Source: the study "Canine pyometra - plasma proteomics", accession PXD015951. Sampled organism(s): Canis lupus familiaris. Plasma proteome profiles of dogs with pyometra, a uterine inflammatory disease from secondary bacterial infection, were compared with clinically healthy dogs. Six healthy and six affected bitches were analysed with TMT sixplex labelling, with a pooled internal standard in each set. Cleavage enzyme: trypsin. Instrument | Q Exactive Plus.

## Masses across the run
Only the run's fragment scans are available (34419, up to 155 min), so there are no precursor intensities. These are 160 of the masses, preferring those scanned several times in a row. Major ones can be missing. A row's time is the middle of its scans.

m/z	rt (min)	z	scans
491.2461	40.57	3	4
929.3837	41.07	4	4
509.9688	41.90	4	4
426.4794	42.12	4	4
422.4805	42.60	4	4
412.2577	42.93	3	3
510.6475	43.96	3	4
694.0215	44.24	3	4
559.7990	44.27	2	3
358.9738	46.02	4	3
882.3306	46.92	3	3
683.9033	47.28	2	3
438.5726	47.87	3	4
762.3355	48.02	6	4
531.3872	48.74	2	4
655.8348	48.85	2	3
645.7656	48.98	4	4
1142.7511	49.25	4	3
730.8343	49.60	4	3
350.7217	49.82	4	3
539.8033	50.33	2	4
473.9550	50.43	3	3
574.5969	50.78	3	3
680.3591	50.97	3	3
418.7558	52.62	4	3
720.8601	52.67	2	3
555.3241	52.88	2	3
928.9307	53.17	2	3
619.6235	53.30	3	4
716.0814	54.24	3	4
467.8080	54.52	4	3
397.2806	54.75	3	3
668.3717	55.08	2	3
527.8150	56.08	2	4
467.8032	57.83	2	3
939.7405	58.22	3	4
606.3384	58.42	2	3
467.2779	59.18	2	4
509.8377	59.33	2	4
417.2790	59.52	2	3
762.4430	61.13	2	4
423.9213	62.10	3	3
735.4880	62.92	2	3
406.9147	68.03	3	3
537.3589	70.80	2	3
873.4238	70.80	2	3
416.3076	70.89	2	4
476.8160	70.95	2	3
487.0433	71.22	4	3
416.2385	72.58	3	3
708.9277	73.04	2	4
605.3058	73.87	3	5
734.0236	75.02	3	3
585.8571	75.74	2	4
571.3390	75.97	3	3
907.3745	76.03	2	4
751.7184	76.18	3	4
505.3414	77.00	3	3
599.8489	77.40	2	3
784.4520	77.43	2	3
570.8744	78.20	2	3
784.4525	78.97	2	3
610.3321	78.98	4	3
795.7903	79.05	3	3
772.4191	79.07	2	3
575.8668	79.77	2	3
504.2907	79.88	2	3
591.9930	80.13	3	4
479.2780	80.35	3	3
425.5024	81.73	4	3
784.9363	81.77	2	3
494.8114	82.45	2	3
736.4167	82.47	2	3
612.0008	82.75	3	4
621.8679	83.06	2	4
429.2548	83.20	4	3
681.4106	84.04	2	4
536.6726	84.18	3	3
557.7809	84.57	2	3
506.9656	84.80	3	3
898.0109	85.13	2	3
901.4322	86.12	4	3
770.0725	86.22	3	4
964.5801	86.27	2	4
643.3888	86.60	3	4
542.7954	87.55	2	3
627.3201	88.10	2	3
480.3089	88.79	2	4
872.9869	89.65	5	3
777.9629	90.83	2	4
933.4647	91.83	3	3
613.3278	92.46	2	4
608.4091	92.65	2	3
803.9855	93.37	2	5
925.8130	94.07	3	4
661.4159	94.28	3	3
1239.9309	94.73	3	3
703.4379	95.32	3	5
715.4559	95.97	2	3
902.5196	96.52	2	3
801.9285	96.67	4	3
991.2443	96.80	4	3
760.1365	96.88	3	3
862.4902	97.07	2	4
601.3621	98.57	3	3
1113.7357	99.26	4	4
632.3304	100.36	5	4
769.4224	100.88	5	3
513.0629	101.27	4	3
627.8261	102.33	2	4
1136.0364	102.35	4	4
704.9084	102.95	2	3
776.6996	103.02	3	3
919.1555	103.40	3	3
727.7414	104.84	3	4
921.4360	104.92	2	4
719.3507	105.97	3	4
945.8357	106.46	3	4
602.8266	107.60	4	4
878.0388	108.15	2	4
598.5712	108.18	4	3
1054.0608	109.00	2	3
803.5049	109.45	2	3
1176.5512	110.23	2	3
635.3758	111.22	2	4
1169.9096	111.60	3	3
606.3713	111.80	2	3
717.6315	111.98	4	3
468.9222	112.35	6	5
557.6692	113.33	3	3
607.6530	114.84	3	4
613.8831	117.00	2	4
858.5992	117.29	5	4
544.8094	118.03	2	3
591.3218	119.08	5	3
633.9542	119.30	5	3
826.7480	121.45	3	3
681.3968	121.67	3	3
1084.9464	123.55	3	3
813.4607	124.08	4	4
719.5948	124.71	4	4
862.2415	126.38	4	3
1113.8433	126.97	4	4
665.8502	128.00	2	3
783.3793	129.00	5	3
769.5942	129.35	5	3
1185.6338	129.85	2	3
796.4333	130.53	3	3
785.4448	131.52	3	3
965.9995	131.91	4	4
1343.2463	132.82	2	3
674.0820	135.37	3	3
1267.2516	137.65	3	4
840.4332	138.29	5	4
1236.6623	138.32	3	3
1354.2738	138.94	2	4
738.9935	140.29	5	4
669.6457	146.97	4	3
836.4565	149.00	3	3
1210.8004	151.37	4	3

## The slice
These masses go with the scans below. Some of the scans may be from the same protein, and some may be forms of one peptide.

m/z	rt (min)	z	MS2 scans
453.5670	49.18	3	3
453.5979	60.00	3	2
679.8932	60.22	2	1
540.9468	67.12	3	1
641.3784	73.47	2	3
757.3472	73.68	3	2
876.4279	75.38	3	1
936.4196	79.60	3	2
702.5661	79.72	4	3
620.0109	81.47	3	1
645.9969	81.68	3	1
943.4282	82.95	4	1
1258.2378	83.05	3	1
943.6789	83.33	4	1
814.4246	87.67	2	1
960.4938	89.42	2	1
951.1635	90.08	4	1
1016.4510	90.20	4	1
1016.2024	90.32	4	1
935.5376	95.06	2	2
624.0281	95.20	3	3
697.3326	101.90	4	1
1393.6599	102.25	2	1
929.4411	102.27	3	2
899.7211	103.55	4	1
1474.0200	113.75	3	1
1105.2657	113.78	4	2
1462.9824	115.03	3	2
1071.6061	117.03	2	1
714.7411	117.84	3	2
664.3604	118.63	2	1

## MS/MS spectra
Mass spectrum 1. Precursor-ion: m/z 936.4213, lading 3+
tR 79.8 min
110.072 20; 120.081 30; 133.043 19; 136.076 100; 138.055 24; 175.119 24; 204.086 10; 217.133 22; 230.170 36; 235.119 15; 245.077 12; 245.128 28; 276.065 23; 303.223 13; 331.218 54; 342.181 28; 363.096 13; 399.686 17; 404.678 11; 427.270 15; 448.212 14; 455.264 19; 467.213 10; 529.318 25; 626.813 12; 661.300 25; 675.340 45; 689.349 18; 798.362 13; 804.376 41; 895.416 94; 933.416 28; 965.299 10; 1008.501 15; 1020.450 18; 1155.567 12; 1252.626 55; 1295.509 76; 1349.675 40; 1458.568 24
Potential peptides:
- (tmt)-TPTC(cam)DESC(cam)DYPPFLPHGYHER 99%
From: Complement component 4 binding protein alpha (LOC100855476, A0A8C0YYV5)
Assignments: [(175.119, "y1 +R"), (661.300, "y5"), (798.362, "y6 +H"), (399.686, "y6^2"), (895.416, "y7 +P"), (448.212, "y7^2"), (1008.501, "y8 +L"), (1155.567, "y9 +F"), (1252.626, "y10 +P"), (626.813, "y10^2"), (1349.675, "y11 +P"), (675.340, "y11^2"), (331.218, "b1 +(tmt)-T"), (529.318, "b3 +PT"), (689.349, "b4 +C(cam)"), (804.376, "b5 +D"), (933.416, "b6 +E"), (1020.450, "b7 +S"), (1295.509, "b9 +C(cam)D"), (1458.568, "b10 +Y"), (303.223, "a1"), (217.133, "int. PF-28"), (235.119, "int. PH"), (245.077, "int. DE"), (245.128, "int. PF"), (276.065, "int. C(cam)D"), (342.181, "int. PPF"), (363.096, "int. SC(cam)D"), (455.264, "int. PPFL"), (110.072, "Imm-H"), (120.081, "Imm-F"), (133.043, "Imm-C(cam)"), (136.076, "Imm-Y"), (230.170, "cleaved tag")]

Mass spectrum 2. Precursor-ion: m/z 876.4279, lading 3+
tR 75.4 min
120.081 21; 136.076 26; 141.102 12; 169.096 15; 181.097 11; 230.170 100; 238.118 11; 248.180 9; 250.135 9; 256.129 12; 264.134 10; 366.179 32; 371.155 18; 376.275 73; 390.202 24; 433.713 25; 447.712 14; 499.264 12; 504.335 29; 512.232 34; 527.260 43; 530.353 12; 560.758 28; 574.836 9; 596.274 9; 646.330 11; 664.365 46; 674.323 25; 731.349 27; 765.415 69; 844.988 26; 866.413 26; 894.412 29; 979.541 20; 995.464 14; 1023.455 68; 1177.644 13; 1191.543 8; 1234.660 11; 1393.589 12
Potential peptides:
- (tmt)-C(cam)HFGYEPASDGPTTLTC(cam)QK(tmt) 99%
From: Complement component 4 binding protein alpha (LOC100855476, A0A8C0YYV5)
Assignments: [(376.275, "y1 +K(tmt)"), (504.335, "y2 +Q"), (664.365, "y3 +C(cam)"), (765.415, "y4 +T"), (979.541, "y6 +TL"), (1177.644, "y8 +PT"), (1234.660, "y9 +G"), (390.202, "b1 +(tmt)-C(cam)"), (527.260, "b2 +H"), (264.134, "b2^2"), (674.323, "b3 +F"), (731.349, "b4 +G"), (366.179, "b4^2"), (894.412, "b5 +Y"), (447.712, "b5^2"), (1023.455, "b6 +E"), (512.232, "b6^2"), (560.758, "b7^2 +P"), (1191.543, "b8 +A"), (596.274, "b8^2"), (1393.589, "b10 +SD"), (499.264, "a2"), (646.330, "a3"), (866.413, "a5"), (995.464, "a6"), (141.102, "int. PA-28"), (169.096, "int. PA"), (238.118, "int. PAS-18"), (256.129, "int. PAS"), (371.155, "int. PASD"), (120.081, "Imm-F"), (136.076, "Imm-Y"), (230.170, "cleaved tag")]

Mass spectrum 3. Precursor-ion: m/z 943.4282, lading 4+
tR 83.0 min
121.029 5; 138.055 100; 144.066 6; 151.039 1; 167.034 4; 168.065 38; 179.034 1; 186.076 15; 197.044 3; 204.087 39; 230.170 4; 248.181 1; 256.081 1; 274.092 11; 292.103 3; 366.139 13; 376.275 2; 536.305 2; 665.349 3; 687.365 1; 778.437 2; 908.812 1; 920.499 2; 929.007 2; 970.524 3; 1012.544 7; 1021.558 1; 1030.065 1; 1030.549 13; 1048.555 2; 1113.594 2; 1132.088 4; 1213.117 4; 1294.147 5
Potential peptides:
- (tmt)-N(HexNAc4Hex5NeuAc1)LTWTPHIEC(cam)K(tmt) 90%
From: Complement component 4 binding protein alpha (LOC100855476, A0A8C0YYV5)
Assignments: [(376.275, "y1 +K(tmt)"), (536.305, "y2 +C(cam)"), (665.349, "y3 +E"), (778.437, "y4 +I"), (1012.544, "y6 +PH"), (1113.594, "y7 +T"), (138.055, "oxonium HexNAc fragment"), (144.066, "oxonium HexNAc fragment"), (168.065, "oxonium HexNAc-2H2O"), (186.076, "oxonium HexNAc-H2O"), (204.087, "oxonium HexNAc"), (274.092, "oxonium NeuAc-H2O"), (292.103, "oxonium NeuAc"), (366.139, "oxonium HexHexNAc"), (687.365, "Y1^3"), (929.007, "Y0^2"), (1030.549, "Y1^2"), (1132.088, "Y2^2"), (1213.117, "Y3^2"), (1294.147, "Y4^2"), (230.170, "cleaved tag")]

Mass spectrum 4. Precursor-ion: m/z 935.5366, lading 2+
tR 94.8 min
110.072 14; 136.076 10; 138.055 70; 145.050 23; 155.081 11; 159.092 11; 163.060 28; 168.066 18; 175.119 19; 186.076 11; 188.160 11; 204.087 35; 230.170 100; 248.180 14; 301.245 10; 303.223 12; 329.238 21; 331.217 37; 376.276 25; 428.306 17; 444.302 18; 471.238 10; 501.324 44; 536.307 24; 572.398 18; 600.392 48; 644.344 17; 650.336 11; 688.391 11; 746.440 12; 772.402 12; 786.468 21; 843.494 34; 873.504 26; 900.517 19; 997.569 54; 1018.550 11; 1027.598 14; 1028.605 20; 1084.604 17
Potential peptides:
- (tmt)-TIGVWSPGPPIC(cam)K(tmt) 99%
From: Complement component 4 binding protein alpha (LOC100855476, A0A8C0YYV5)
Assignments: [(376.276, "y1 +K(tmt)"), (536.307, "y2 +C(cam)"), (746.440, "y4 +PI"), (843.494, "y5 +P"), (900.517, "y6 +G"), (997.569, "y7 +P"), (1084.604, "y8 +S"), (331.217, "b1 +(tmt)-T"), (444.302, "b2 +I"), (501.324, "b3 +G"), (600.392, "b4 +V"), (786.468, "b5 +W"), (873.504, "b6 +S"), (303.223, "a1"), (572.398, "a4"), (155.081, "int. PG"), (159.092, "Imm-W"), (230.170, "cleaved tag")]

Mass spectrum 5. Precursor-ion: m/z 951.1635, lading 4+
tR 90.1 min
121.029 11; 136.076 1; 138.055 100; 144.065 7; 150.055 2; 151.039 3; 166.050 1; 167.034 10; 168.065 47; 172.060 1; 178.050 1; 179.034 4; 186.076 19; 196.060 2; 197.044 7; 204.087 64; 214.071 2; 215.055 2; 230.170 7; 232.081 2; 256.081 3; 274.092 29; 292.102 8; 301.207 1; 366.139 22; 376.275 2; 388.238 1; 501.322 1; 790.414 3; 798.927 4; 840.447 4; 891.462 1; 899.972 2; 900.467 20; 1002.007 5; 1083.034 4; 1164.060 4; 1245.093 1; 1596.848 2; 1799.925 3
Potential peptides:
- (tmt)-ASISC(cam)MVEN(HexNAc4Hex5NeuAc2)K(tmt) 90%
From: Complement component 4 binding protein alpha (LOC100855476, A0A8C0YYV5)
Assignments: [(376.275, "y1 +K(tmt)"), (301.207, "b1 +(tmt)-A"), (388.238, "b2 +S"), (501.322, "b3 +I"), (138.055, "oxonium HexNAc fragment"), (144.065, "oxonium HexNAc fragment"), (168.065, "oxonium HexNAc-2H2O"), (186.076, "oxonium HexNAc-H2O"), (204.087, "oxonium HexNAc"), (274.092, "oxonium NeuAc-H2O"), (292.102, "oxonium NeuAc"), (366.139, "oxonium HexHexNAc"), (798.927, "Y0^2"), (900.467, "Y1^2"), (1002.007, "Y2^2"), (1083.034, "Y3^2"), (1164.060, "Y4^2"), (1245.093, "Y5^2"), (1596.848, "Y0"), (1799.925, "Y1"), (230.170, "cleaved tag")]

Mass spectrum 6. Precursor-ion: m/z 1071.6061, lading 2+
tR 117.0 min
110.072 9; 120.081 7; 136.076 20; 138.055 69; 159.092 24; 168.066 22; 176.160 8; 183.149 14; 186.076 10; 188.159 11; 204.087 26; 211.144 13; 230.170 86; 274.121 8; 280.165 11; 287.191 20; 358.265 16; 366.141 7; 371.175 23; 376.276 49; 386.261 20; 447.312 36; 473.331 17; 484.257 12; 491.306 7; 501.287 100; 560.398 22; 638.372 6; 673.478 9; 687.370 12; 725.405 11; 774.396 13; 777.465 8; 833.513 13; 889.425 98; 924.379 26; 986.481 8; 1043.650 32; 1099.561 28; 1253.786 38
Potential peptides:
- (tmt)-GVDWSDPLPLC(cam)IIAK(tmt) 99%
From: Complement component 4 binding protein alpha (LOC100855476, A0A8C0YYV5)
Assignments: [(376.276, "y1 +K(tmt)"), (447.312, "y2 +A"), (560.398, "y3 +I"), (673.478, "y4 +I"), (833.513, "y5 +C(cam)"), (1043.650, "y7 +PL"), (1253.786, "y9 +PL"), (287.191, "b1 +(tmt)-G"), (386.261, "b2 +V"), (501.287, "b3 +D"), (687.370, "b4 +W"), (774.396, "b5 +S"), (889.425, "b6 +D"), (986.481, "b7 +P"), (1099.561, "b8 +L"), (358.265, "a2"), (183.149, "int. PL-28"), (211.144, "int. PL"), (274.121, "int. WS"), (371.175, "int. PLC(cam)"), (484.257, "int. LPLC(cam)"), (159.092, "Imm-W"), (230.170, "cleaved tag")]

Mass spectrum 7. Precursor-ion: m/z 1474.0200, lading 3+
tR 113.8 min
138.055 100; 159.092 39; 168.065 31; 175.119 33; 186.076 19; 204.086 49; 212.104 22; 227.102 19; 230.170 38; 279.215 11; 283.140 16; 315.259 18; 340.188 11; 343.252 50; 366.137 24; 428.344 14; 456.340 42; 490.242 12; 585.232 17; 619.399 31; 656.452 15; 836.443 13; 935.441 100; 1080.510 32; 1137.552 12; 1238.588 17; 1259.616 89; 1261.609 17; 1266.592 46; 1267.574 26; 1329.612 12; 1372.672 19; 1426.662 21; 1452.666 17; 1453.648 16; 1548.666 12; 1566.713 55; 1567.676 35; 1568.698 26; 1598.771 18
Potential peptides:
- (tmt)-LIYC(cam)GEDGEWNPPPPTC(cam)ELNSC(cam)PELPNIPNAYWER with an M+3 precursor 75%
- (tmt)-LIYC(cam)GEDGEWNPPPPTC(cam)ELN(deam)SC(cam)PELPNIPNAYWER with an M+2 precursor 15%
The extra dalton could be deamidation or an isotope peak.
From: Complement component 4 binding protein alpha (LOC100855476, A0A8C0YYV5)
Assignments for the first candidate: [(175.119, "y1 +R"), (490.242, "y3 +WE"), (935.441, "y7"), (1259.616, "y10 +PNI"), (1598.771, "y13 +PEL"), (343.252, "b1 +(tmt)-L"), (456.340, "b2 +I"), (619.399, "b3 +Y"), (836.443, "b5 +C(cam)G"), (1080.510, "b7 +ED"), (1137.552, "b8 +G"), (1266.592, "b9 +E"), (1452.666, "b10 +W"), (1566.713, "b11 +N"), (315.259, "a1"), (428.344, "a2"), (1238.588, "a9"), (212.104, "int. NP"), (227.102, "int. PE"), (283.140, "int. PNA"), (340.188, "int. PEL"), (585.232, "int. PPTC(cam)E"), (159.092, "Imm-W"), (230.170, "cleaved tag")]

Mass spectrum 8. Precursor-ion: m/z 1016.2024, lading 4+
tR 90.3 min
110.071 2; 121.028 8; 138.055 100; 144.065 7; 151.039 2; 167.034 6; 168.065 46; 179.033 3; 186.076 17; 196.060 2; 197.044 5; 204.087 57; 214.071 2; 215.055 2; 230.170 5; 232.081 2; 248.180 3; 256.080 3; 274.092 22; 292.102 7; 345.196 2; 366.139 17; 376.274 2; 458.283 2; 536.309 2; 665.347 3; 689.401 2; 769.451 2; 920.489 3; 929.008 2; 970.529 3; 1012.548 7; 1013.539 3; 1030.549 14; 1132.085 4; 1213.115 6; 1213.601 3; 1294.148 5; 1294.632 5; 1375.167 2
Potential peptides:
- (tmt)-N(HexNAc4Hex5NeuAc2)LTWTPHIEC(cam)K(tmt) 90%
From: Complement component 4 binding protein alpha (LOC100855476, A0A8C0YYV5)
Assignments: [(376.274, "y1 +K(tmt)"), (536.309, "y2 +C(cam)"), (665.347, "y3 +E"), (1012.548, "y6 +PHI"), (138.055, "oxonium HexNAc fragment"), (144.065, "oxonium HexNAc fragment"), (168.065, "oxonium HexNAc-2H2O"), (186.076, "oxonium HexNAc-H2O"), (204.087, "oxonium HexNAc"), (274.092, "oxonium NeuAc-H2O"), (292.102, "oxonium NeuAc"), (366.139, "oxonium HexHexNAc"), (929.008, "Y0^2"), (1030.549, "Y1^2"), (1132.085, "Y2^2"), (1213.115, "Y3^2"), (1294.148, "Y4^2"), (1375.167, "Y5^2"), (110.071, "Imm-H"), (230.170, "cleaved tag")]

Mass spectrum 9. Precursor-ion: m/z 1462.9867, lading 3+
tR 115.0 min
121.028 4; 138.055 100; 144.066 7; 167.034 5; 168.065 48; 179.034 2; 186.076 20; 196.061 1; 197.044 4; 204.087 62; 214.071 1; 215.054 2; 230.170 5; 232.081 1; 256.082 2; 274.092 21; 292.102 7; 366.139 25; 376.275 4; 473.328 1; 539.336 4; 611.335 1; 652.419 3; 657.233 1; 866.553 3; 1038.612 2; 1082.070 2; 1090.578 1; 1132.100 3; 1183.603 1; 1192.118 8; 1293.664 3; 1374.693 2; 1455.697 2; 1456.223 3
Potential peptides: unidentified

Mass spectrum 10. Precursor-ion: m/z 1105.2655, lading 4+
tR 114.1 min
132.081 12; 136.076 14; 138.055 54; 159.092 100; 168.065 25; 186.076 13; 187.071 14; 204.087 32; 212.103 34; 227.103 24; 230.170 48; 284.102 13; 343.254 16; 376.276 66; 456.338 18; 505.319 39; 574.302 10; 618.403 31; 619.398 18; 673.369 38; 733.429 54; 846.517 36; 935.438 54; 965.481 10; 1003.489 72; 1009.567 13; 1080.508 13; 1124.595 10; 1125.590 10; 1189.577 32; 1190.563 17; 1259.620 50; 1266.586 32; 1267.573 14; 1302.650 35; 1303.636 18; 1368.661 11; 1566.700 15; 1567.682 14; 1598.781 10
Potential peptides:
- (tmt)-LIYC(cam)GEDGEWNPPPPTC(cam)ELNSC(cam)PELPNIPNAYWER with an M+1 precursor 85%
- other 15%
From: Complement component 4 binding protein alpha (LOC100855476, A0A8C0YYV5)
Assignments: [(935.438, "y7"), (1259.620, "y10 +PNI"), (1598.781, "y13 +PEL"), (343.254, "b1 +(tmt)-L"), (456.338, "b2 +I"), (619.398, "b3 +Y"), (965.481, "b6 +C(cam)GE"), (1080.508, "b7 +D"), (1266.586, "b9 +GE"), (1566.700, "b11 +WN"), (1567.682, "y26-17^2"), (136.076, "Imm-Y"), (159.092, "Imm-W"), (230.170, "cleaved tag")]

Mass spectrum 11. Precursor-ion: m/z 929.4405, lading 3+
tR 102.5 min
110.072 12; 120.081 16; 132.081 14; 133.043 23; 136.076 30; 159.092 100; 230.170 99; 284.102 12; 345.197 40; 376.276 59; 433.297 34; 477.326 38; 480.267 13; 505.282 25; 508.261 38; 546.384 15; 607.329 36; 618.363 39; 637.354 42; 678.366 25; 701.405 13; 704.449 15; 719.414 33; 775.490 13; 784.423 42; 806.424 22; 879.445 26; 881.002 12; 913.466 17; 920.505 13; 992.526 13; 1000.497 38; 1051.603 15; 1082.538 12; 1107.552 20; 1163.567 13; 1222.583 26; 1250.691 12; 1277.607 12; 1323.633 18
Potential peptides:
- (tmt)-SSTLTC(cam)LDDTWNYSEFC(cam)TK(tmt) 99%
From: Complement component 4 binding protein alpha (LOC100855476, A0A8C0YYV5)
Assignments: [(376.276, "y1 +K(tmt)"), (477.326, "y2 +T"), (637.354, "y3 +C(cam)"), (784.423, "y4 +F"), (913.466, "y5 +E"), (1000.497, "y6 +S"), (1163.567, "y7 +Y"), (1277.607, "y8 +N"), (505.282, "b3 +(tmt)-SST"), (618.363, "b4 +L"), (719.414, "b5 +T"), (879.445, "b6 +C(cam)"), (992.526, "b7 +L"), (1107.552, "b8 +D"), (1222.583, "b9 +D"), (1323.633, "b10 +T"), (701.405, "b5-18"), (120.081, "Imm-F"), (133.043, "Imm-C(cam)"), (136.076, "Imm-Y"), (159.092, "Imm-W"), (230.170, "cleaved tag")]
Probably co-isolated: (tmt)-DYVAQFEASALGK(tmt) (2+, m/z 929.02): y2 433.297, b2 508.261, y3 546.384, b3 607.329, b4 678.366, y5 704.449, y6 775.490, b5 806.424, y8 1051.603, b7 1082.538, y10 1250.691

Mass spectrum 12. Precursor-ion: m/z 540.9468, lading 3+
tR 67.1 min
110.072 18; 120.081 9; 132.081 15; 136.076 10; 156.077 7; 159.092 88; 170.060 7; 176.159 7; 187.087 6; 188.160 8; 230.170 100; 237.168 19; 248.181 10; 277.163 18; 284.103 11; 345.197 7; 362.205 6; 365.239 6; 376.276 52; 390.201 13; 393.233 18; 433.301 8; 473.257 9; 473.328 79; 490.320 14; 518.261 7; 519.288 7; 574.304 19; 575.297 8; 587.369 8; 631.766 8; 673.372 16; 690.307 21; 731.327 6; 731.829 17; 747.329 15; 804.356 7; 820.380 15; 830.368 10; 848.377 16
Potential peptides:
- (tmt)-C(cam)QGDGTWNPK(tmt) 99%
From: Complement component 4 binding protein alpha (LOC100855476, A0A8C0YYV5)
Assignments: [(376.276, "y1 +K(tmt)"), (473.328, "y2 +P"), (237.168, "y2^2"), (587.369, "y3 +N"), (390.201, "b1 +(tmt)-C(cam)"), (518.261, "b2 +Q"), (690.307, "b4 +GD"), (747.329, "b5 +G"), (848.377, "b6 +T"), (830.368, "b6-18"), (362.205, "a1"), (820.380, "a6"), (159.092, "Imm-W"), (230.170, "cleaved tag")]

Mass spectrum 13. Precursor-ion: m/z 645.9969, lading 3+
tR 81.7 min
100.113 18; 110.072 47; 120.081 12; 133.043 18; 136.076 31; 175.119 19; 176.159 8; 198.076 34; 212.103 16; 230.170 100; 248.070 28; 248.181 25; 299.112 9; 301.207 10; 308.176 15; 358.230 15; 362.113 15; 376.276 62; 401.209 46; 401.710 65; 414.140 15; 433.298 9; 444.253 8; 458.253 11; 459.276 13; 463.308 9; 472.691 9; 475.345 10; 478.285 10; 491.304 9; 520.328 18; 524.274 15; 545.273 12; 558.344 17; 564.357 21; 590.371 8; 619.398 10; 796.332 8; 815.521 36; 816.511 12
Potential peptides:
- (tmt)-MM(ox)QC(cam)LPNPEDVK(tmt) 50%
- (tmt)-M(ox)MQC(cam)LPNPEDVK(tmt) 40%
Positional isomers that this scan does not fully resolve.
From: a variant or close relative of Complement component 4 binding protein alpha (LOC100855476, A0A8C0YYV5)
Assignments for the first candidate: [(376.276, "y1 +K(tmt)"), (475.345, "y2 +V"), (590.371, "y3 +D"), (796.332, "b4"), (133.043, "Imm-C(cam)"), (230.170, "cleaved tag")]

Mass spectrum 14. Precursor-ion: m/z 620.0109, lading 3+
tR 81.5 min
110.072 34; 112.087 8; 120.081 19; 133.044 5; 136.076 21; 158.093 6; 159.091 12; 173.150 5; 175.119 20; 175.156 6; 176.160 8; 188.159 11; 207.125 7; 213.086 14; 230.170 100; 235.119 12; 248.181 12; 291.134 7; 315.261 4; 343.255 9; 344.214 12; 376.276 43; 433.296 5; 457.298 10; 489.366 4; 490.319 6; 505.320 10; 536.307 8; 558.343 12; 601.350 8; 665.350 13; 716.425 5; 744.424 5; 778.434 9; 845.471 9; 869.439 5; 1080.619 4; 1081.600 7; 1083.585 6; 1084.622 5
Potential peptides:
- (tmt)-NLTWTPHIEC(cam)K(tmt) with an M+1 precursor 99%
From: Complement component 4 binding protein alpha (LOC100855476, A0A8C0YYV5)
Assignments: [(376.276, "y1 +K(tmt)"), (536.307, "y2 +C(cam)"), (665.350, "y3 +E"), (778.434, "y4 +I"), (344.214, "b1 +(tmt)-N"), (457.298, "b2 +L"), (558.343, "b3 +T"), (744.424, "b4 +W"), (845.471, "b5 +T"), (716.425, "a4"), (110.072, "Imm-H"), (133.044, "Imm-C(cam)"), (159.091, "Imm-W"), (230.170, "cleaved tag")]

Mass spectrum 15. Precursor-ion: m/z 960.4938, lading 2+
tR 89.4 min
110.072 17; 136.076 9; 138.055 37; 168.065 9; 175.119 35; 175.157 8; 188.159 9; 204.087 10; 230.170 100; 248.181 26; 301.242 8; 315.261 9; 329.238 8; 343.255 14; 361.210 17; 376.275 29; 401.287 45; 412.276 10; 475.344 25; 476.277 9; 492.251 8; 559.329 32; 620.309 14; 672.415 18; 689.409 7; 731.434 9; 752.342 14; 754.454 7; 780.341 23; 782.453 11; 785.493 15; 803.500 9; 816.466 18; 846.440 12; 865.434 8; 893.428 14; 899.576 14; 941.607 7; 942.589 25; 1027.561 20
Potential peptides:
- (tmt)-MMQC(cam)LPNPEDVK(tmt) 99%
From: a variant or close relative of Complement component 4 binding protein alpha (LOC100855476, A0A8C0YYV5)
Assignments: [(376.275, "y1 +K(tmt)"), (475.344, "y2 +V"), (816.466, "y5 +PED"), (1027.561, "y7 +PN"), (361.210, "b1 +(tmt)-M"), (492.251, "b2 +M"), (620.309, "b3 +Q"), (780.341, "b4 +C(cam)"), (893.428, "b5 +L"), (752.342, "a4"), (865.434, "a5"), (230.170, "cleaved tag")]

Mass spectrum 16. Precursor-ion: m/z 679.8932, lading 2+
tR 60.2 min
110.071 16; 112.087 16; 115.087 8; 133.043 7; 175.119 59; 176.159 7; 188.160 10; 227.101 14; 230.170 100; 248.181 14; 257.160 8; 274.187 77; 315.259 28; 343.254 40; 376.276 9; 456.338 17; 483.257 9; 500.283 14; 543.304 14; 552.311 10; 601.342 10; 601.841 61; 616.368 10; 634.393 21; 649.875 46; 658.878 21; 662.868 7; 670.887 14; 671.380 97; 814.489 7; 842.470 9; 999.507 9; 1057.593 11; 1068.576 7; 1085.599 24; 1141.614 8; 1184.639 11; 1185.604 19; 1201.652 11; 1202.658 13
Potential peptides:
- (tmt)-IIC(cam)SRPEVR 99%
From: Complement component 4 binding protein alpha (LOC100855476, A0A8C0YYV5)
Assignments: [(175.119, "y1 +R"), (274.187, "y2 +V"), (500.283, "y4 +PE"), (343.254, "b1 +(tmt)-I"), (456.338, "b2 +I"), (616.368, "b3 +C(cam)"), (1085.599, "b7"), (543.304, "b7^2"), (257.160, "y2-17"), (483.257, "y4-17"), (999.507, "y8-17"), (842.470, "b5-17"), (1068.576, "b7-17"), (315.259, "a1"), (670.887, "precursor-18^2"), (671.380, "precursor-17^2"), (227.101, "int. PE"), (112.087, "Imm-R-17"), (133.043, "Imm-C(cam)"), (230.170, "cleaved tag")]

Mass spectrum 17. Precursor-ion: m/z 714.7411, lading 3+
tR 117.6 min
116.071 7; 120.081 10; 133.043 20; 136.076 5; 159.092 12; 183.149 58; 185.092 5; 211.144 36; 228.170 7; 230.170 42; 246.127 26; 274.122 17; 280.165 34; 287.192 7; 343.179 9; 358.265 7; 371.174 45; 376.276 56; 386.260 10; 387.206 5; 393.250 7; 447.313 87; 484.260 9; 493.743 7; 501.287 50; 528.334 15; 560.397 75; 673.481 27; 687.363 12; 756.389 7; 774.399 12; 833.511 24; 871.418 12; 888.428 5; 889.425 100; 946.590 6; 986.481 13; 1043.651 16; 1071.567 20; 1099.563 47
The same neutral mass as scan 6, at another charge. Shared peaks include scan 6's b7, b8, y1, y2, y3, y4, y5 and y7.
Potential peptides:
- (tmt)-GVDWSDPLPLC(cam)IIAK(tmt) 99%
From: Complement component 4 binding protein alpha (LOC100855476, A0A8C0YYV5)
Assignments: [(376.276, "y1 +K(tmt)"), (447.313, "y2 +A"), (560.397, "y3 +I"), (673.481, "y4 +I"), (833.511, "y5 +C(cam)"), (946.590, "y6 +L"), (1043.651, "y7 +P"), (287.192, "b1 +(tmt)-G"), (386.260, "b2 +V"), (501.287, "b3 +D"), (687.363, "b4 +W"), (774.399, "b5 +S"), (889.425, "b6 +D"), (986.481, "b7 +P"), (1099.563, "b8 +L"), (756.389, "b5-18"), (871.418, "b6-18"), (358.265, "a2"), (1071.567, "a8"), (183.149, "int. PL-28"), (211.144, "int. PL"), (246.127, "int. LC(cam)-28"), (274.122, "int. LC(cam)"), (371.174, "int. PLC(cam)"), (387.206, "int. LC(cam)I"), (484.260, "int. LPLC(cam)"), (133.043, "Imm-C(cam)"), (159.092, "Imm-W"), (230.170, "cleaved tag")]

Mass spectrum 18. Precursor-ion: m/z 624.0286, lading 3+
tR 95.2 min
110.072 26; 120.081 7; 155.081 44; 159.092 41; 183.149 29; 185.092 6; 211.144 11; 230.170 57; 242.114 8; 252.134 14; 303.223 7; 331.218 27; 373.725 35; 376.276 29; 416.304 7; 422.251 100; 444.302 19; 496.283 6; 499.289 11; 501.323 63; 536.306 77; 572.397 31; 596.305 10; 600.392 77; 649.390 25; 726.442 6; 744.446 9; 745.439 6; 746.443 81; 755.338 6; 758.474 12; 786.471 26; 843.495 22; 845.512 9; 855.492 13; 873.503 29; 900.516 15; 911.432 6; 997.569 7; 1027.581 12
The same neutral mass as scan 4, in a different charge state and at about the same time. The peaks in common include that scan's b5, b6, y1, y2, y4, y5, y6 and y7.
Potential peptides:
- (tmt)-TIGVWSPGPPIC(cam)K(tmt) 99%
From: Complement component 4 binding protein alpha (LOC100855476, A0A8C0YYV5)
Assignments: [(376.276, "y1 +K(tmt)"), (536.306, "y2 +C(cam)"), (649.390, "y3 +I"), (746.443, "y4 +P"), (373.725, "y4^2"), (843.495, "y5 +P"), (422.251, "y5^2"), (900.516, "y6 +G"), (997.569, "y7 +P"), (499.289, "y7^2"), (331.218, "b1 +(tmt)-T"), (444.302, "b2 +I"), (501.323, "b3 +G"), (600.392, "b4 +V"), (786.471, "b5 +W"), (873.503, "b6 +S"), (1027.581, "b8 +PG"), (855.492, "b6-18"), (303.223, "a1"), (416.304, "a2"), (572.397, "a4"), (758.474, "a5"), (845.512, "a6"), (155.081, "int. PG"), (183.149, "int. PI-28"), (185.092, "int. SP"), (211.144, "int. PI"), (242.114, "int. SPG"), (252.134, "int. PGP"), (159.092, "Imm-W"), (230.170, "cleaved tag")]

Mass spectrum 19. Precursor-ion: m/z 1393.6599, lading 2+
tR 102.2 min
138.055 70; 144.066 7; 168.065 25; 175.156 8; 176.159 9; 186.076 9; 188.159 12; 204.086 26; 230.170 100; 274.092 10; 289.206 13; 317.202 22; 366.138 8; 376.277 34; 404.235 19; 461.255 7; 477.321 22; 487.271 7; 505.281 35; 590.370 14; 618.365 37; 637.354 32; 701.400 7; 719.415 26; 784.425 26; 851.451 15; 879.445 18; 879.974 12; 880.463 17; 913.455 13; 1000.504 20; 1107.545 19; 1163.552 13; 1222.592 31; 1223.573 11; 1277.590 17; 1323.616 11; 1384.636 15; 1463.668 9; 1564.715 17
The same neutral mass as scan 11, in a different charge state and at about the same time. Shared peaks include that scan's y1, y2, y3, y4, y5, y6, y7 and y8.
Potential peptides:
- (tmt)-SSTLTC(cam)LDDTWNYSEFC(cam)TK(tmt) 99%
From: Complement component 4 binding protein alpha (LOC100855476, A0A8C0YYV5)
Assignments: [(376.277, "y1 +K(tmt)"), (477.321, "y2 +T"), (637.354, "y3 +C(cam)"), (784.425, "y4 +F"), (913.455, "y5 +E"), (1000.504, "y6 +S"), (1163.552, "y7 +Y"), (1277.590, "y8 +N"), (1463.668, "y9 +W"), (1564.715, "y10 +T"), (317.202, "b1 +(tmt)-S"), (404.235, "b2 +S"), (505.281, "b3 +T"), (618.365, "b4 +L"), (719.415, "b5 +T"), (879.445, "b6 +C(cam)"), (1107.545, "b8 +LD"), (1222.592, "b9 +D"), (1323.616, "b10 +T"), (487.271, "b3-18"), (701.400, "b5-18"), (289.206, "a1"), (590.370, "a4"), (851.451, "a6"), (1384.636, "precursor-18^2"), (230.170, "cleaved tag")]

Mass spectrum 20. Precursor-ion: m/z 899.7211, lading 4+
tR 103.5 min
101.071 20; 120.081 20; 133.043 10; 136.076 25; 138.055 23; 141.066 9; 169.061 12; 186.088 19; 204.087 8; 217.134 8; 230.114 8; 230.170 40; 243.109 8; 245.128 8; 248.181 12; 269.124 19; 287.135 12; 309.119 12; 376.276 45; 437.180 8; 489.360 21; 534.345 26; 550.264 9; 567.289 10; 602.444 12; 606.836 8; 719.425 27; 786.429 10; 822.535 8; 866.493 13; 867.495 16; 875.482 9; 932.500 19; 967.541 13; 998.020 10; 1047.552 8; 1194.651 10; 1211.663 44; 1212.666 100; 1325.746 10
Potential peptides:
- (tmt)-IISGLRPTYNYQNNMVFEC(cam)NEGYILK(tmt) with an M+1 precursor 90%
From: Complement component 4 binding protein alpha (LOC100855476, A0A8C0YYV5)
Assignments: [(376.276, "y1 +K(tmt)"), (489.360, "y2 +L"), (602.444, "y3 +I"), (822.535, "y5 +GY"), (534.345, "b8^2"), (875.482, "b13^2"), (932.500, "b14^2 +N"), (998.020, "b15^2 +M"), (1047.552, "b16^2 +V"), (101.071, "Imm-Q"), (120.081, "Imm-F"), (133.043, "Imm-C(cam)"), (136.076, "Imm-Y"), (230.170, "cleaved tag")]

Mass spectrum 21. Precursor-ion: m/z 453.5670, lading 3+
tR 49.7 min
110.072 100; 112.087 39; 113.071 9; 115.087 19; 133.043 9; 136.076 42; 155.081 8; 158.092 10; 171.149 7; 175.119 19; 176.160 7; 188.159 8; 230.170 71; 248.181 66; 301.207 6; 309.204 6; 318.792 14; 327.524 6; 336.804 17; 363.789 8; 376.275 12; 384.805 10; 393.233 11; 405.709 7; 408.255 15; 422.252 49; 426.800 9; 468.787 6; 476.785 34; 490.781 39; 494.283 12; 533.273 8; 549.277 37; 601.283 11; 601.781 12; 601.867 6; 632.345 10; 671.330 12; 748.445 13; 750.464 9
Potential peptides:
- (tmt)-YTC(cam)RPGYGR 98%
From: Complement component 4 binding protein alpha (LOC100855476, A0A8C0YYV5)
Assignments: [(175.119, "y1 +R"), (549.277, "y5"), (393.233, "b1 +(tmt)-Y"), (494.283, "b2 +T"), (405.709, "b4^2 +C(cam)R"), (158.092, "y1-17"), (112.087, "Imm-R-17"), (133.043, "Imm-C(cam)"), (136.076, "Imm-Y"), (230.170, "cleaved tag")]

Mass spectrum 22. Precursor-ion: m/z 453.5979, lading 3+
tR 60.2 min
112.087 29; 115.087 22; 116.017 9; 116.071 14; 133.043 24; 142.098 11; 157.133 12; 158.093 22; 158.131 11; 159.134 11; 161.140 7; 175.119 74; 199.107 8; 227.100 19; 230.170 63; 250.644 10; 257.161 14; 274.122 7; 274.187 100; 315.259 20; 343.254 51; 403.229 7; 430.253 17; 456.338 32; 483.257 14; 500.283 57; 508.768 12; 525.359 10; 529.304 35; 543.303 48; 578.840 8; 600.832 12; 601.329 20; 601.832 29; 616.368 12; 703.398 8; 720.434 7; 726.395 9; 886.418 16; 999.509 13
Same neutral mass as scan 16, at another charge and at about the same time. Recurring here: that scan's b1, b2, b3, b7^2, y1, y2 and y4.
Potential peptides:
- (tmt)-IIC(cam)SRPEVR 99%
From: Complement component 4 binding protein alpha (LOC100855476, A0A8C0YYV5)
Assignments: [(175.119, "y1 +R"), (274.187, "y2 +V"), (403.229, "y3 +E"), (500.283, "y4 +P"), (250.644, "y4^2"), (508.768, "y8^2"), (343.254, "b1 +(tmt)-I"), (456.338, "b2 +I"), (616.368, "b3 +C(cam)"), (703.398, "b4 +S"), (430.253, "b5^2 +R"), (543.303, "b7^2 +PE"), (158.093, "y1-17"), (257.161, "y2-17"), (483.257, "y4-17"), (726.395, "y6-17"), (886.418, "y7-17"), (999.509, "y8-17"), (315.259, "a1"), (274.122, "int. IC(cam)"), (112.087, "Imm-R-17"), (133.043, "Imm-C(cam)"), (230.170, "cleaved tag")]

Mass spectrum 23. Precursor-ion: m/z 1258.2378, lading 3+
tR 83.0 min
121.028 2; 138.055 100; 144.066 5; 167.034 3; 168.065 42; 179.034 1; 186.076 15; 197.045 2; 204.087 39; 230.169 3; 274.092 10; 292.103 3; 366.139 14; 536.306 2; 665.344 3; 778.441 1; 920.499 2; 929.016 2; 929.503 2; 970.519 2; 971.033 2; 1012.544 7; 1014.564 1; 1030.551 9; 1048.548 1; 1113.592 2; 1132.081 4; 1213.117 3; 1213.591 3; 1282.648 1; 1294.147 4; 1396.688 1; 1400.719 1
Potential peptides:
- (tmt)-N(HexNAc4Hex5NeuAc1)LTWTPHIEC(cam)K(tmt) with an M+2 precursor 90%
From: Complement component 4 binding protein alpha (LOC100855476, A0A8C0YYV5)
Assignments: [(536.306, "y2 +C(cam)K(tmt)"), (665.344, "y3 +E"), (1012.544, "y6 +PHI"), (1113.592, "y7 +T"), (1400.719, "y9 +TW"), (1282.648, "y8-17"), (138.055, "oxonium HexNAc fragment"), (144.066, "oxonium HexNAc fragment"), (168.065, "oxonium HexNAc-2H2O"), (186.076, "oxonium HexNAc-H2O"), (204.087, "oxonium HexNAc"), (274.092, "oxonium NeuAc-H2O"), (292.103, "oxonium NeuAc"), (366.139, "oxonium HexHexNAc"), (929.016, "Y0^2"), (1030.551, "Y1^2"), (1132.081, "Y2^2"), (1213.117, "Y3^2"), (1294.147, "Y4^2"), (230.169, "cleaved tag")]

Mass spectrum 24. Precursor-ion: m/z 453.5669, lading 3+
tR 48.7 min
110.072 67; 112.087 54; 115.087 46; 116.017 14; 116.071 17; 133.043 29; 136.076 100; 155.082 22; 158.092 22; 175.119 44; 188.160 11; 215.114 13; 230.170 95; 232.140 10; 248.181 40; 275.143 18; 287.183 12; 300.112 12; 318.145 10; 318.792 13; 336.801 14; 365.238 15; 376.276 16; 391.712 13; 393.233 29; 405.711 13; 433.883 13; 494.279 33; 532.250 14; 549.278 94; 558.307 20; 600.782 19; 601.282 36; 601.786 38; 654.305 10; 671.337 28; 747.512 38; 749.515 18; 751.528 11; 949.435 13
Same precursor as scan 21. Shared peaks include scan 21's b1, b2, b4^2, y1 and y5.
Potential peptides:
- (tmt)-YTC(cam)RPGYGR 99%
From: Complement component 4 binding protein alpha (LOC100855476, A0A8C0YYV5)
Assignments: [(175.119, "y1 +R"), (232.140, "y2 +G"), (549.278, "y5 +PGY"), (275.143, "y5^2"), (393.233, "b1 +(tmt)-Y"), (494.279, "b2 +T"), (654.305, "b3 +C(cam)"), (405.711, "b4^2 +R"), (158.092, "y1-17"), (215.114, "y2-17"), (532.250, "y5-17"), (949.435, "y8-17"), (365.238, "a1"), (318.145, "int. PGY"), (112.087, "Imm-R-17"), (133.043, "Imm-C(cam)"), (136.076, "Imm-Y"), (230.170, "cleaved tag")]

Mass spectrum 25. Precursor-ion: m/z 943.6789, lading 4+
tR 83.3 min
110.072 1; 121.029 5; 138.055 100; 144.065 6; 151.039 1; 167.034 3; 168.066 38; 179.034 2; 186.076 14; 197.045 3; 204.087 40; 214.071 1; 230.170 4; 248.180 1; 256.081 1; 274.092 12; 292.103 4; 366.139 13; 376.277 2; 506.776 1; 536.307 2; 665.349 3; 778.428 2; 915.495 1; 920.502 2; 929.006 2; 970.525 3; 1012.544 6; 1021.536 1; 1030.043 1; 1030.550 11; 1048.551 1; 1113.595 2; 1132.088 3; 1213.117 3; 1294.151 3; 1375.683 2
Potential peptides:
- (tmt)-N(HexNAc4Hex5NeuAc1)LTWTPHIEC(cam)K(tmt) with an M+1 precursor 90%
From: Complement component 4 binding protein alpha (LOC100855476, A0A8C0YYV5)
Assignments: [(376.277, "y1 +K(tmt)"), (536.307, "y2 +C(cam)"), (665.349, "y3 +E"), (778.428, "y4 +I"), (915.495, "y5 +H"), (1012.544, "y6 +P"), (506.776, "y6^2"), (1113.595, "y7 +T"), (138.055, "oxonium HexNAc fragment"), (144.065, "oxonium HexNAc fragment"), (168.066, "oxonium HexNAc-2H2O"), (186.076, "oxonium HexNAc-H2O"), (204.087, "oxonium HexNAc"), (274.092, "oxonium NeuAc-H2O"), (292.103, "oxonium NeuAc"), (366.139, "oxonium HexHexNAc"), (929.006, "Y0^2"), (1030.550, "Y1^2"), (1132.088, "Y2^2"), (1213.117, "Y3^2"), (1294.151, "Y4^2"), (110.072, "Imm-H"), (230.170, "cleaved tag")]

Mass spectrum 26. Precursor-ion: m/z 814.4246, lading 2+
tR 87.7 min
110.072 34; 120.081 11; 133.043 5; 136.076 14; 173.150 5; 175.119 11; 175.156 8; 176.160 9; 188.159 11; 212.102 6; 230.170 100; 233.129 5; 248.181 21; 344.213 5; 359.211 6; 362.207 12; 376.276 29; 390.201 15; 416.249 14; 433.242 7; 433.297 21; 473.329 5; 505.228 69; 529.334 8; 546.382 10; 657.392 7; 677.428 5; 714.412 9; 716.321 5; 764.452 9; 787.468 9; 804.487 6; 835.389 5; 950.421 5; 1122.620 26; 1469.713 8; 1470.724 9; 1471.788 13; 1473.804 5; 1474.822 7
Potential peptides:
- (tmt)-C(cam)DPNFSMLGK(tmt) with an M+1 precursor 99%
From: Complement component 4 binding protein alpha (LOC100855476, A0A8C0YYV5)
Assignments: [(376.276, "y1 +K(tmt)"), (433.297, "y2 +G"), (546.382, "y3 +L"), (677.428, "y4 +M"), (764.452, "y5 +S"), (1122.620, "y8 +PNF"), (390.201, "b1 +(tmt)-C(cam)"), (505.228, "b2 +D"), (716.321, "b4 +PN"), (950.421, "b6 +FS"), (362.207, "a1"), (120.081, "Imm-F"), (133.043, "Imm-C(cam)"), (230.170, "cleaved tag")]

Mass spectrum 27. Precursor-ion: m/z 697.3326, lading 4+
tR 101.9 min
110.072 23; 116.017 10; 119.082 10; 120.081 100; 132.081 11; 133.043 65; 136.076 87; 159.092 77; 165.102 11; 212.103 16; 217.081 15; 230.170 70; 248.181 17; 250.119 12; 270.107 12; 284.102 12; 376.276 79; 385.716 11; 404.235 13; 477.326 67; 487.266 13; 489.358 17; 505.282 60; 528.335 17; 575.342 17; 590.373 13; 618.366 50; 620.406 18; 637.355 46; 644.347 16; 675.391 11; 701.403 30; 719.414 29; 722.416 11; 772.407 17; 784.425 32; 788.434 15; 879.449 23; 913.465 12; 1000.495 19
Same neutral mass as scan 11, at another charge. Shared peaks include scan 11's b5, b6, y1, y2, y3, y4, y5 and y6.
Potential peptides:
- (tmt)-SSTLTC(cam)LDDTWNYSEFC(cam)TK(tmt) 99%
From: Complement component 4 binding protein alpha (LOC100855476, A0A8C0YYV5)
Assignments: [(376.276, "y1 +K(tmt)"), (477.326, "y2 +T"), (637.355, "y3 +C(cam)"), (784.425, "y4 +F"), (913.465, "y5 +E"), (1000.495, "y6 +S"), (404.235, "b2 +(tmt)-SS"), (505.282, "b3 +T"), (618.366, "b4 +L"), (719.414, "b5 +T"), (879.449, "b6 +C(cam)"), (487.266, "b3-18"), (701.403, "b5-18"), (590.373, "a4"), (217.081, "int. DT"), (120.081, "Imm-F"), (133.043, "Imm-C(cam)"), (136.076, "Imm-Y"), (159.092, "Imm-W"), (230.170, "cleaved tag")]

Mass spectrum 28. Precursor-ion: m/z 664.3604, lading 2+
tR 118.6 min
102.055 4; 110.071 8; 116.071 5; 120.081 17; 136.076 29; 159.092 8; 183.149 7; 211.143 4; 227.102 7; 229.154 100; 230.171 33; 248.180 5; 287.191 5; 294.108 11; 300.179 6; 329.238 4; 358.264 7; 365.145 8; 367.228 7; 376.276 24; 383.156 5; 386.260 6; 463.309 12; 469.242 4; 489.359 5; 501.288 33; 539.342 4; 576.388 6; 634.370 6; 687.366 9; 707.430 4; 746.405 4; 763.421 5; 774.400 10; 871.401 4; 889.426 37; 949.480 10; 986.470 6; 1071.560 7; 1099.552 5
Relative to scan 6, the neutral mass is about 814.49 Da lighter. The peaks in common include scan 6's b1, b2, b3, b4, b5, b6, b7 and b8. Shifted by that mass: that scan's y7 to 229.154 (y2 here).
Potential peptides:
- (tmt)-GVDWSDPLPL 99%
From: Complement component 4 binding protein alpha (LOC100855476, A0A8C0YYV5)
Assignments: [(229.154, "y2 +PL"), (287.191, "b1 +(tmt)-G"), (386.260, "b2 +V"), (501.288, "b3 +D"), (687.366, "b4 +W"), (774.400, "b5 +S"), (889.426, "b6 +D"), (986.470, "b7 +P"), (1099.552, "b8 +L"), (211.143, "y2-18"), (871.401, "b6-18"), (358.264, "a2"), (746.405, "a5"), (1071.560, "a8"), (159.092, "Imm-W"), (230.171, "cleaved tag")]

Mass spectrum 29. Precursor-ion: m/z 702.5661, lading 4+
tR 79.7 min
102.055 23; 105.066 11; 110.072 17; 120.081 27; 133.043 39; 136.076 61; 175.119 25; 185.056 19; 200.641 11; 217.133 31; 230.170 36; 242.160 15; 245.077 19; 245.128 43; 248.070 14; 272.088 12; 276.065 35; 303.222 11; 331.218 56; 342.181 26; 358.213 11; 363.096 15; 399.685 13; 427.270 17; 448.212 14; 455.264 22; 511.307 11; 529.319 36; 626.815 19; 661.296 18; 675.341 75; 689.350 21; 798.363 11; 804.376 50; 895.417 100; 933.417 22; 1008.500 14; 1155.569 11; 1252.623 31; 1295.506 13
The same neutral mass as scan 1, at another charge and at about the same time. The peaks in common include that scan's y6^2, y7, y7^2, y8, y9, y10, y10^2 and y11^2.
Potential peptides:
- (tmt)-TPTC(cam)DESC(cam)DYPPFLPHGYHER 99%
From: Complement component 4 binding protein alpha (LOC100855476, A0A8C0YYV5)
Assignments: [(175.119, "y1 +R"), (798.363, "y6"), (399.685, "y6^2"), (895.417, "y7 +P"), (448.212, "y7^2"), (1008.500, "y8 +L"), (1155.569, "y9 +F"), (1252.623, "y10 +P"), (626.815, "y10^2"), (675.341, "y11^2 +P"), (331.218, "b1 +(tmt)-T"), (529.319, "b3 +PT"), (689.350, "b4 +C(cam)"), (804.376, "b5 +D"), (933.417, "b6 +E"), (1295.506, "b9 +SC(cam)D"), (511.307, "b3-18"), (303.222, "a1"), (217.133, "int. PF-28"), (245.077, "int. DE"), (245.128, "int. PF"), (248.070, "int. SC(cam)"), (276.065, "int. C(cam)D"), (342.181, "int. PPF"), (358.213, "int. PFL"), (363.096, "int. SC(cam)D"), (455.264, "int. PPFL"), (102.055, "Imm-E"), (110.072, "Imm-H"), (120.081, "Imm-F"), (133.043, "Imm-C(cam)"), (136.076, "Imm-Y"), (230.170, "cleaved tag")]

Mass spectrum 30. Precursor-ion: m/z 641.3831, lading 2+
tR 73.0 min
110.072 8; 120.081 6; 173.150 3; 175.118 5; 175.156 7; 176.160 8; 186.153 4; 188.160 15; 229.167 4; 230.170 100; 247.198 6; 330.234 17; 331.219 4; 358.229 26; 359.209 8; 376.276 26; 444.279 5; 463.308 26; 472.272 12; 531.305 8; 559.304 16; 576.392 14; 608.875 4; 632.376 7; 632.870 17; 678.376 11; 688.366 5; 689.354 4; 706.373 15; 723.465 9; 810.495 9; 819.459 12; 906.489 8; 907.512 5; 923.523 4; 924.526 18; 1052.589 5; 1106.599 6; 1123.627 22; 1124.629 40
Potential peptides:
- (tmt)-QNSFLSK(tmt) 99%
From: Complement component 4 binding protein alpha (LOC100855476, A0A8C0YYV5)
Assignments: [(376.276, "y1 +K(tmt)"), (463.308, "y2 +S"), (576.392, "y3 +L"), (723.465, "y4 +F"), (810.495, "y5 +S"), (358.229, "b1 +(tmt)-Q"), (472.272, "b2 +N"), (559.304, "b3 +S"), (706.373, "b4 +F"), (819.459, "b5 +L"), (906.489, "b6 +S"), (907.512, "y6-17"), (688.366, "b4-18"), (330.234, "a1"), (444.279, "a2"), (531.305, "a3"), (678.376, "a4"), (632.376, "precursor-18^2"), (632.870, "precursor-17^2"), (120.081, "Imm-F"), (230.170, "cleaved tag")]

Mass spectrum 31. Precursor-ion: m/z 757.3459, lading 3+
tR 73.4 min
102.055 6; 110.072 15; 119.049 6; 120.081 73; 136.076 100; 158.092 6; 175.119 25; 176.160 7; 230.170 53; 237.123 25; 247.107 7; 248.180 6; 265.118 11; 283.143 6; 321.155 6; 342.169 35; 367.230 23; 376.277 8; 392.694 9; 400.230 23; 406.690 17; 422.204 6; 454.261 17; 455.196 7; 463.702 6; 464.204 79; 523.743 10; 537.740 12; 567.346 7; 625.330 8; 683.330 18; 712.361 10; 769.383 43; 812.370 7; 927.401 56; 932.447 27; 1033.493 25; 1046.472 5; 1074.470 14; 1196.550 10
Potential peptides:
- (tmt)-HSGGDEDFYTYGSSVTYR 99%
From: Complement component 4 binding protein alpha (LOC100855476, A0A8C0YYV5)
Assignments: [(175.119, "y1 +R"), (625.330, "y5"), (712.361, "y6 +S"), (769.383, "y7 +G"), (932.447, "y8 +Y"), (1033.493, "y9 +T"), (1196.550, "y10 +Y"), (367.230, "b1 +(tmt)-H"), (454.261, "b2 +S"), (683.330, "b5 +GGD"), (342.169, "b5^2"), (812.370, "b6 +E"), (406.690, "b6^2"), (927.401, "b7 +D"), (464.204, "b7^2"), (1074.470, "b8 +F"), (537.740, "b8^2"), (158.092, "y1-17"), (321.155, "y2-17"), (422.204, "y3-17"), (455.196, "b7-18^2"), (1046.472, "a8"), (237.123, "int. YT-28"), (247.107, "int. YT-18"), (265.118, "int. YT"), (102.055, "Imm-E"), (110.072, "Imm-H"), (120.081, "Imm-F"), (136.076, "Imm-Y"), (230.170, "cleaved tag")]

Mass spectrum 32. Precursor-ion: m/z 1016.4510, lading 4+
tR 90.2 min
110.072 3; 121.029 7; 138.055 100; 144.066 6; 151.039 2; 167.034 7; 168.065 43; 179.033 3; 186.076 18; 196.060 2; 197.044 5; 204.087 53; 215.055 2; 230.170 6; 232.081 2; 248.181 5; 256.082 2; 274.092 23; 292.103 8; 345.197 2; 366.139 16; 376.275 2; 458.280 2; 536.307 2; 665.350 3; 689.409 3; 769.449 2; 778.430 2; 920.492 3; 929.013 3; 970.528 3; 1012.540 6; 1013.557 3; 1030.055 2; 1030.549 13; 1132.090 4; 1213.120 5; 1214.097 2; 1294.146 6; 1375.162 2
Potential peptides:
- (tmt)-N(HexNAc4Hex5NeuAc2)LTWTPHIEC(cam)K(tmt) with an M+1 precursor 90%
From: Complement component 4 binding protein alpha (LOC100855476, A0A8C0YYV5)
Assignments: [(376.275, "y1 +K(tmt)"), (536.307, "y2 +C(cam)"), (665.350, "y3 +E"), (778.430, "y4 +I"), (1012.540, "y6 +PH"), (138.055, "oxonium HexNAc fragment"), (144.066, "oxonium HexNAc fragment"), (168.065, "oxonium HexNAc-2H2O"), (186.076, "oxonium HexNAc-H2O"), (204.087, "oxonium HexNAc"), (274.092, "oxonium NeuAc-H2O"), (292.103, "oxonium NeuAc"), (366.139, "oxonium HexHexNAc"), (929.013, "Y0^2"), (1030.549, "Y1^2"), (1132.090, "Y2^2"), (1213.120, "Y3^2"), (1294.146, "Y4^2"), (1375.162, "Y5^2"), (110.072, "Imm-H"), (230.170, "cleaved tag")]

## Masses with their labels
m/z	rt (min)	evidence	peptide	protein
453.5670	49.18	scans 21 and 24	(tmt)-YTC(cam)RPGYGR	Complement component 4 binding protein alpha (A0A8C0YYV5)
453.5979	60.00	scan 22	(tmt)-IIC(cam)SRPEVR	Complement component 4 binding protein alpha (A0A8C0YYV5)
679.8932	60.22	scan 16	(tmt)-IIC(cam)SRPEVR	Complement component 4 binding protein alpha (A0A8C0YYV5)
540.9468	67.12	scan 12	(tmt)-C(cam)QGDGTWNPK(tmt)	Complement component 4 binding protein alpha (A0A8C0YYV5)
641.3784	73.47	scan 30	(tmt)-QNSFLSK(tmt)	Complement component 4 binding protein alpha (A0A8C0YYV5)
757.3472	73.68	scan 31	(tmt)-HSGGDEDFYTYGSSVTYR	Complement component 4 binding protein alpha (A0A8C0YYV5)
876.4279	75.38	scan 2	(tmt)-C(cam)HFGYEPASDGPTTLTC(cam)QK(tmt)	Complement component 4 binding protein alpha (A0A8C0YYV5)
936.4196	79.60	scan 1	(tmt)-TPTC(cam)DESC(cam)DYPPFLPHGYHER	Complement component 4 binding protein alpha (A0A8C0YYV5)
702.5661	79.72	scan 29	(tmt)-TPTC(cam)DESC(cam)DYPPFLPHGYHER	Complement component 4 binding protein alpha (A0A8C0YYV5)
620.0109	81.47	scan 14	(tmt)-NLTWTPHIEC(cam)K(tmt) with an M+1 precursor	Complement component 4 binding protein alpha (A0A8C0YYV5)
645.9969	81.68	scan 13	(tmt)-MM(ox)QC(cam)LPNPEDVK(tmt) (site uncertain)	a variant or close relative of Complement component 4 binding protein alpha (A0A8C0YYV5)
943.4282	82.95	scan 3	(tmt)-N(HexNAc4Hex5NeuAc1)LTWTPHIEC(cam)K(tmt)	Complement component 4 binding protein alpha (A0A8C0YYV5)
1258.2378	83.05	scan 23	(tmt)-N(HexNAc4Hex5NeuAc1)LTWTPHIEC(cam)K(tmt) with an M+2 precursor	Complement component 4 binding protein alpha (A0A8C0YYV5)
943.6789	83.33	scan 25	(tmt)-N(HexNAc4Hex5NeuAc1)LTWTPHIEC(cam)K(tmt) with an M+1 precursor	Complement component 4 binding protein alpha (A0A8C0YYV5)
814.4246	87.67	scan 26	(tmt)-C(cam)DPNFSMLGK(tmt) with an M+1 precursor	Complement component 4 binding protein alpha (A0A8C0YYV5)
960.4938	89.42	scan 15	(tmt)-MMQC(cam)LPNPEDVK(tmt)	a variant or close relative of Complement component 4 binding protein alpha (A0A8C0YYV5)
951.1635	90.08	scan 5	(tmt)-ASISC(cam)MVEN(HexNAc4Hex5NeuAc2)K(tmt)	Complement component 4 binding protein alpha (A0A8C0YYV5)
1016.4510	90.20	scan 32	(tmt)-N(HexNAc4Hex5NeuAc2)LTWTPHIEC(cam)K(tmt) with an M+1 precursor	Complement component 4 binding protein alpha (A0A8C0YYV5)
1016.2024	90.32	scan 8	(tmt)-N(HexNAc4Hex5NeuAc2)LTWTPHIEC(cam)K(tmt)	Complement component 4 binding protein alpha (A0A8C0YYV5)
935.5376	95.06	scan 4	(tmt)-TIGVWSPGPPIC(cam)K(tmt)	Complement component 4 binding protein alpha (A0A8C0YYV5)
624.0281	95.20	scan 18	(tmt)-TIGVWSPGPPIC(cam)K(tmt)	Complement component 4 binding protein alpha (A0A8C0YYV5)
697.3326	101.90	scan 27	(tmt)-SSTLTC(cam)LDDTWNYSEFC(cam)TK(tmt)	Complement component 4 binding protein alpha (A0A8C0YYV5)
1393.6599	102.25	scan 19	(tmt)-SSTLTC(cam)LDDTWNYSEFC(cam)TK(tmt)	Complement component 4 binding protein alpha (A0A8C0YYV5)
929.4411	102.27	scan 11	(tmt)-SSTLTC(cam)LDDTWNYSEFC(cam)TK(tmt)	Complement component 4 binding protein alpha (A0A8C0YYV5)
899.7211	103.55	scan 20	(tmt)-IISGLRPTYNYQNNMVFEC(cam)NEGYILK(tmt) with an M+1 precursor	Complement component 4 binding protein alpha (A0A8C0YYV5)
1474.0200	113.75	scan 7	(tmt)-LIYC(cam)GEDGEWNPPPPTC(cam)ELNSC(cam)PELPNIPNAYWER with an M+3 precursor (uncertain)	Complement component 4 binding protein alpha (A0A8C0YYV5)
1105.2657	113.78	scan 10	(tmt)-LIYC(cam)GEDGEWNPPPPTC(cam)ELNSC(cam)PELPNIPNAYWER with an M+1 precursor	Complement component 4 binding protein alpha (A0A8C0YYV5)
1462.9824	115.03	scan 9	unlabelled	-
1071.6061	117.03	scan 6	(tmt)-GVDWSDPLPLC(cam)IIAK(tmt)	Complement component 4 binding protein alpha (A0A8C0YYV5)
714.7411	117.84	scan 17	(tmt)-GVDWSDPLPLC(cam)IIAK(tmt)	Complement component 4 binding protein alpha (A0A8C0YYV5)
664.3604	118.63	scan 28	(tmt)-GVDWSDPLPL	Complement component 4 binding protein alpha (A0A8C0YYV5)

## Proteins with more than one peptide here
- Scans 1, 2, 3, 4, 5, 6, 7, 8, 10, 11, 12, 13, 14, 15, 16, 17, 18, 19, 20, 21, 22, 23, 24, 25, 26, 27, 28, 29, 30, 31 and 32: 17 peptides of Complement component 4 binding protein alpha (LOC100855476, A0A8C0YYV5) or of its close relatives.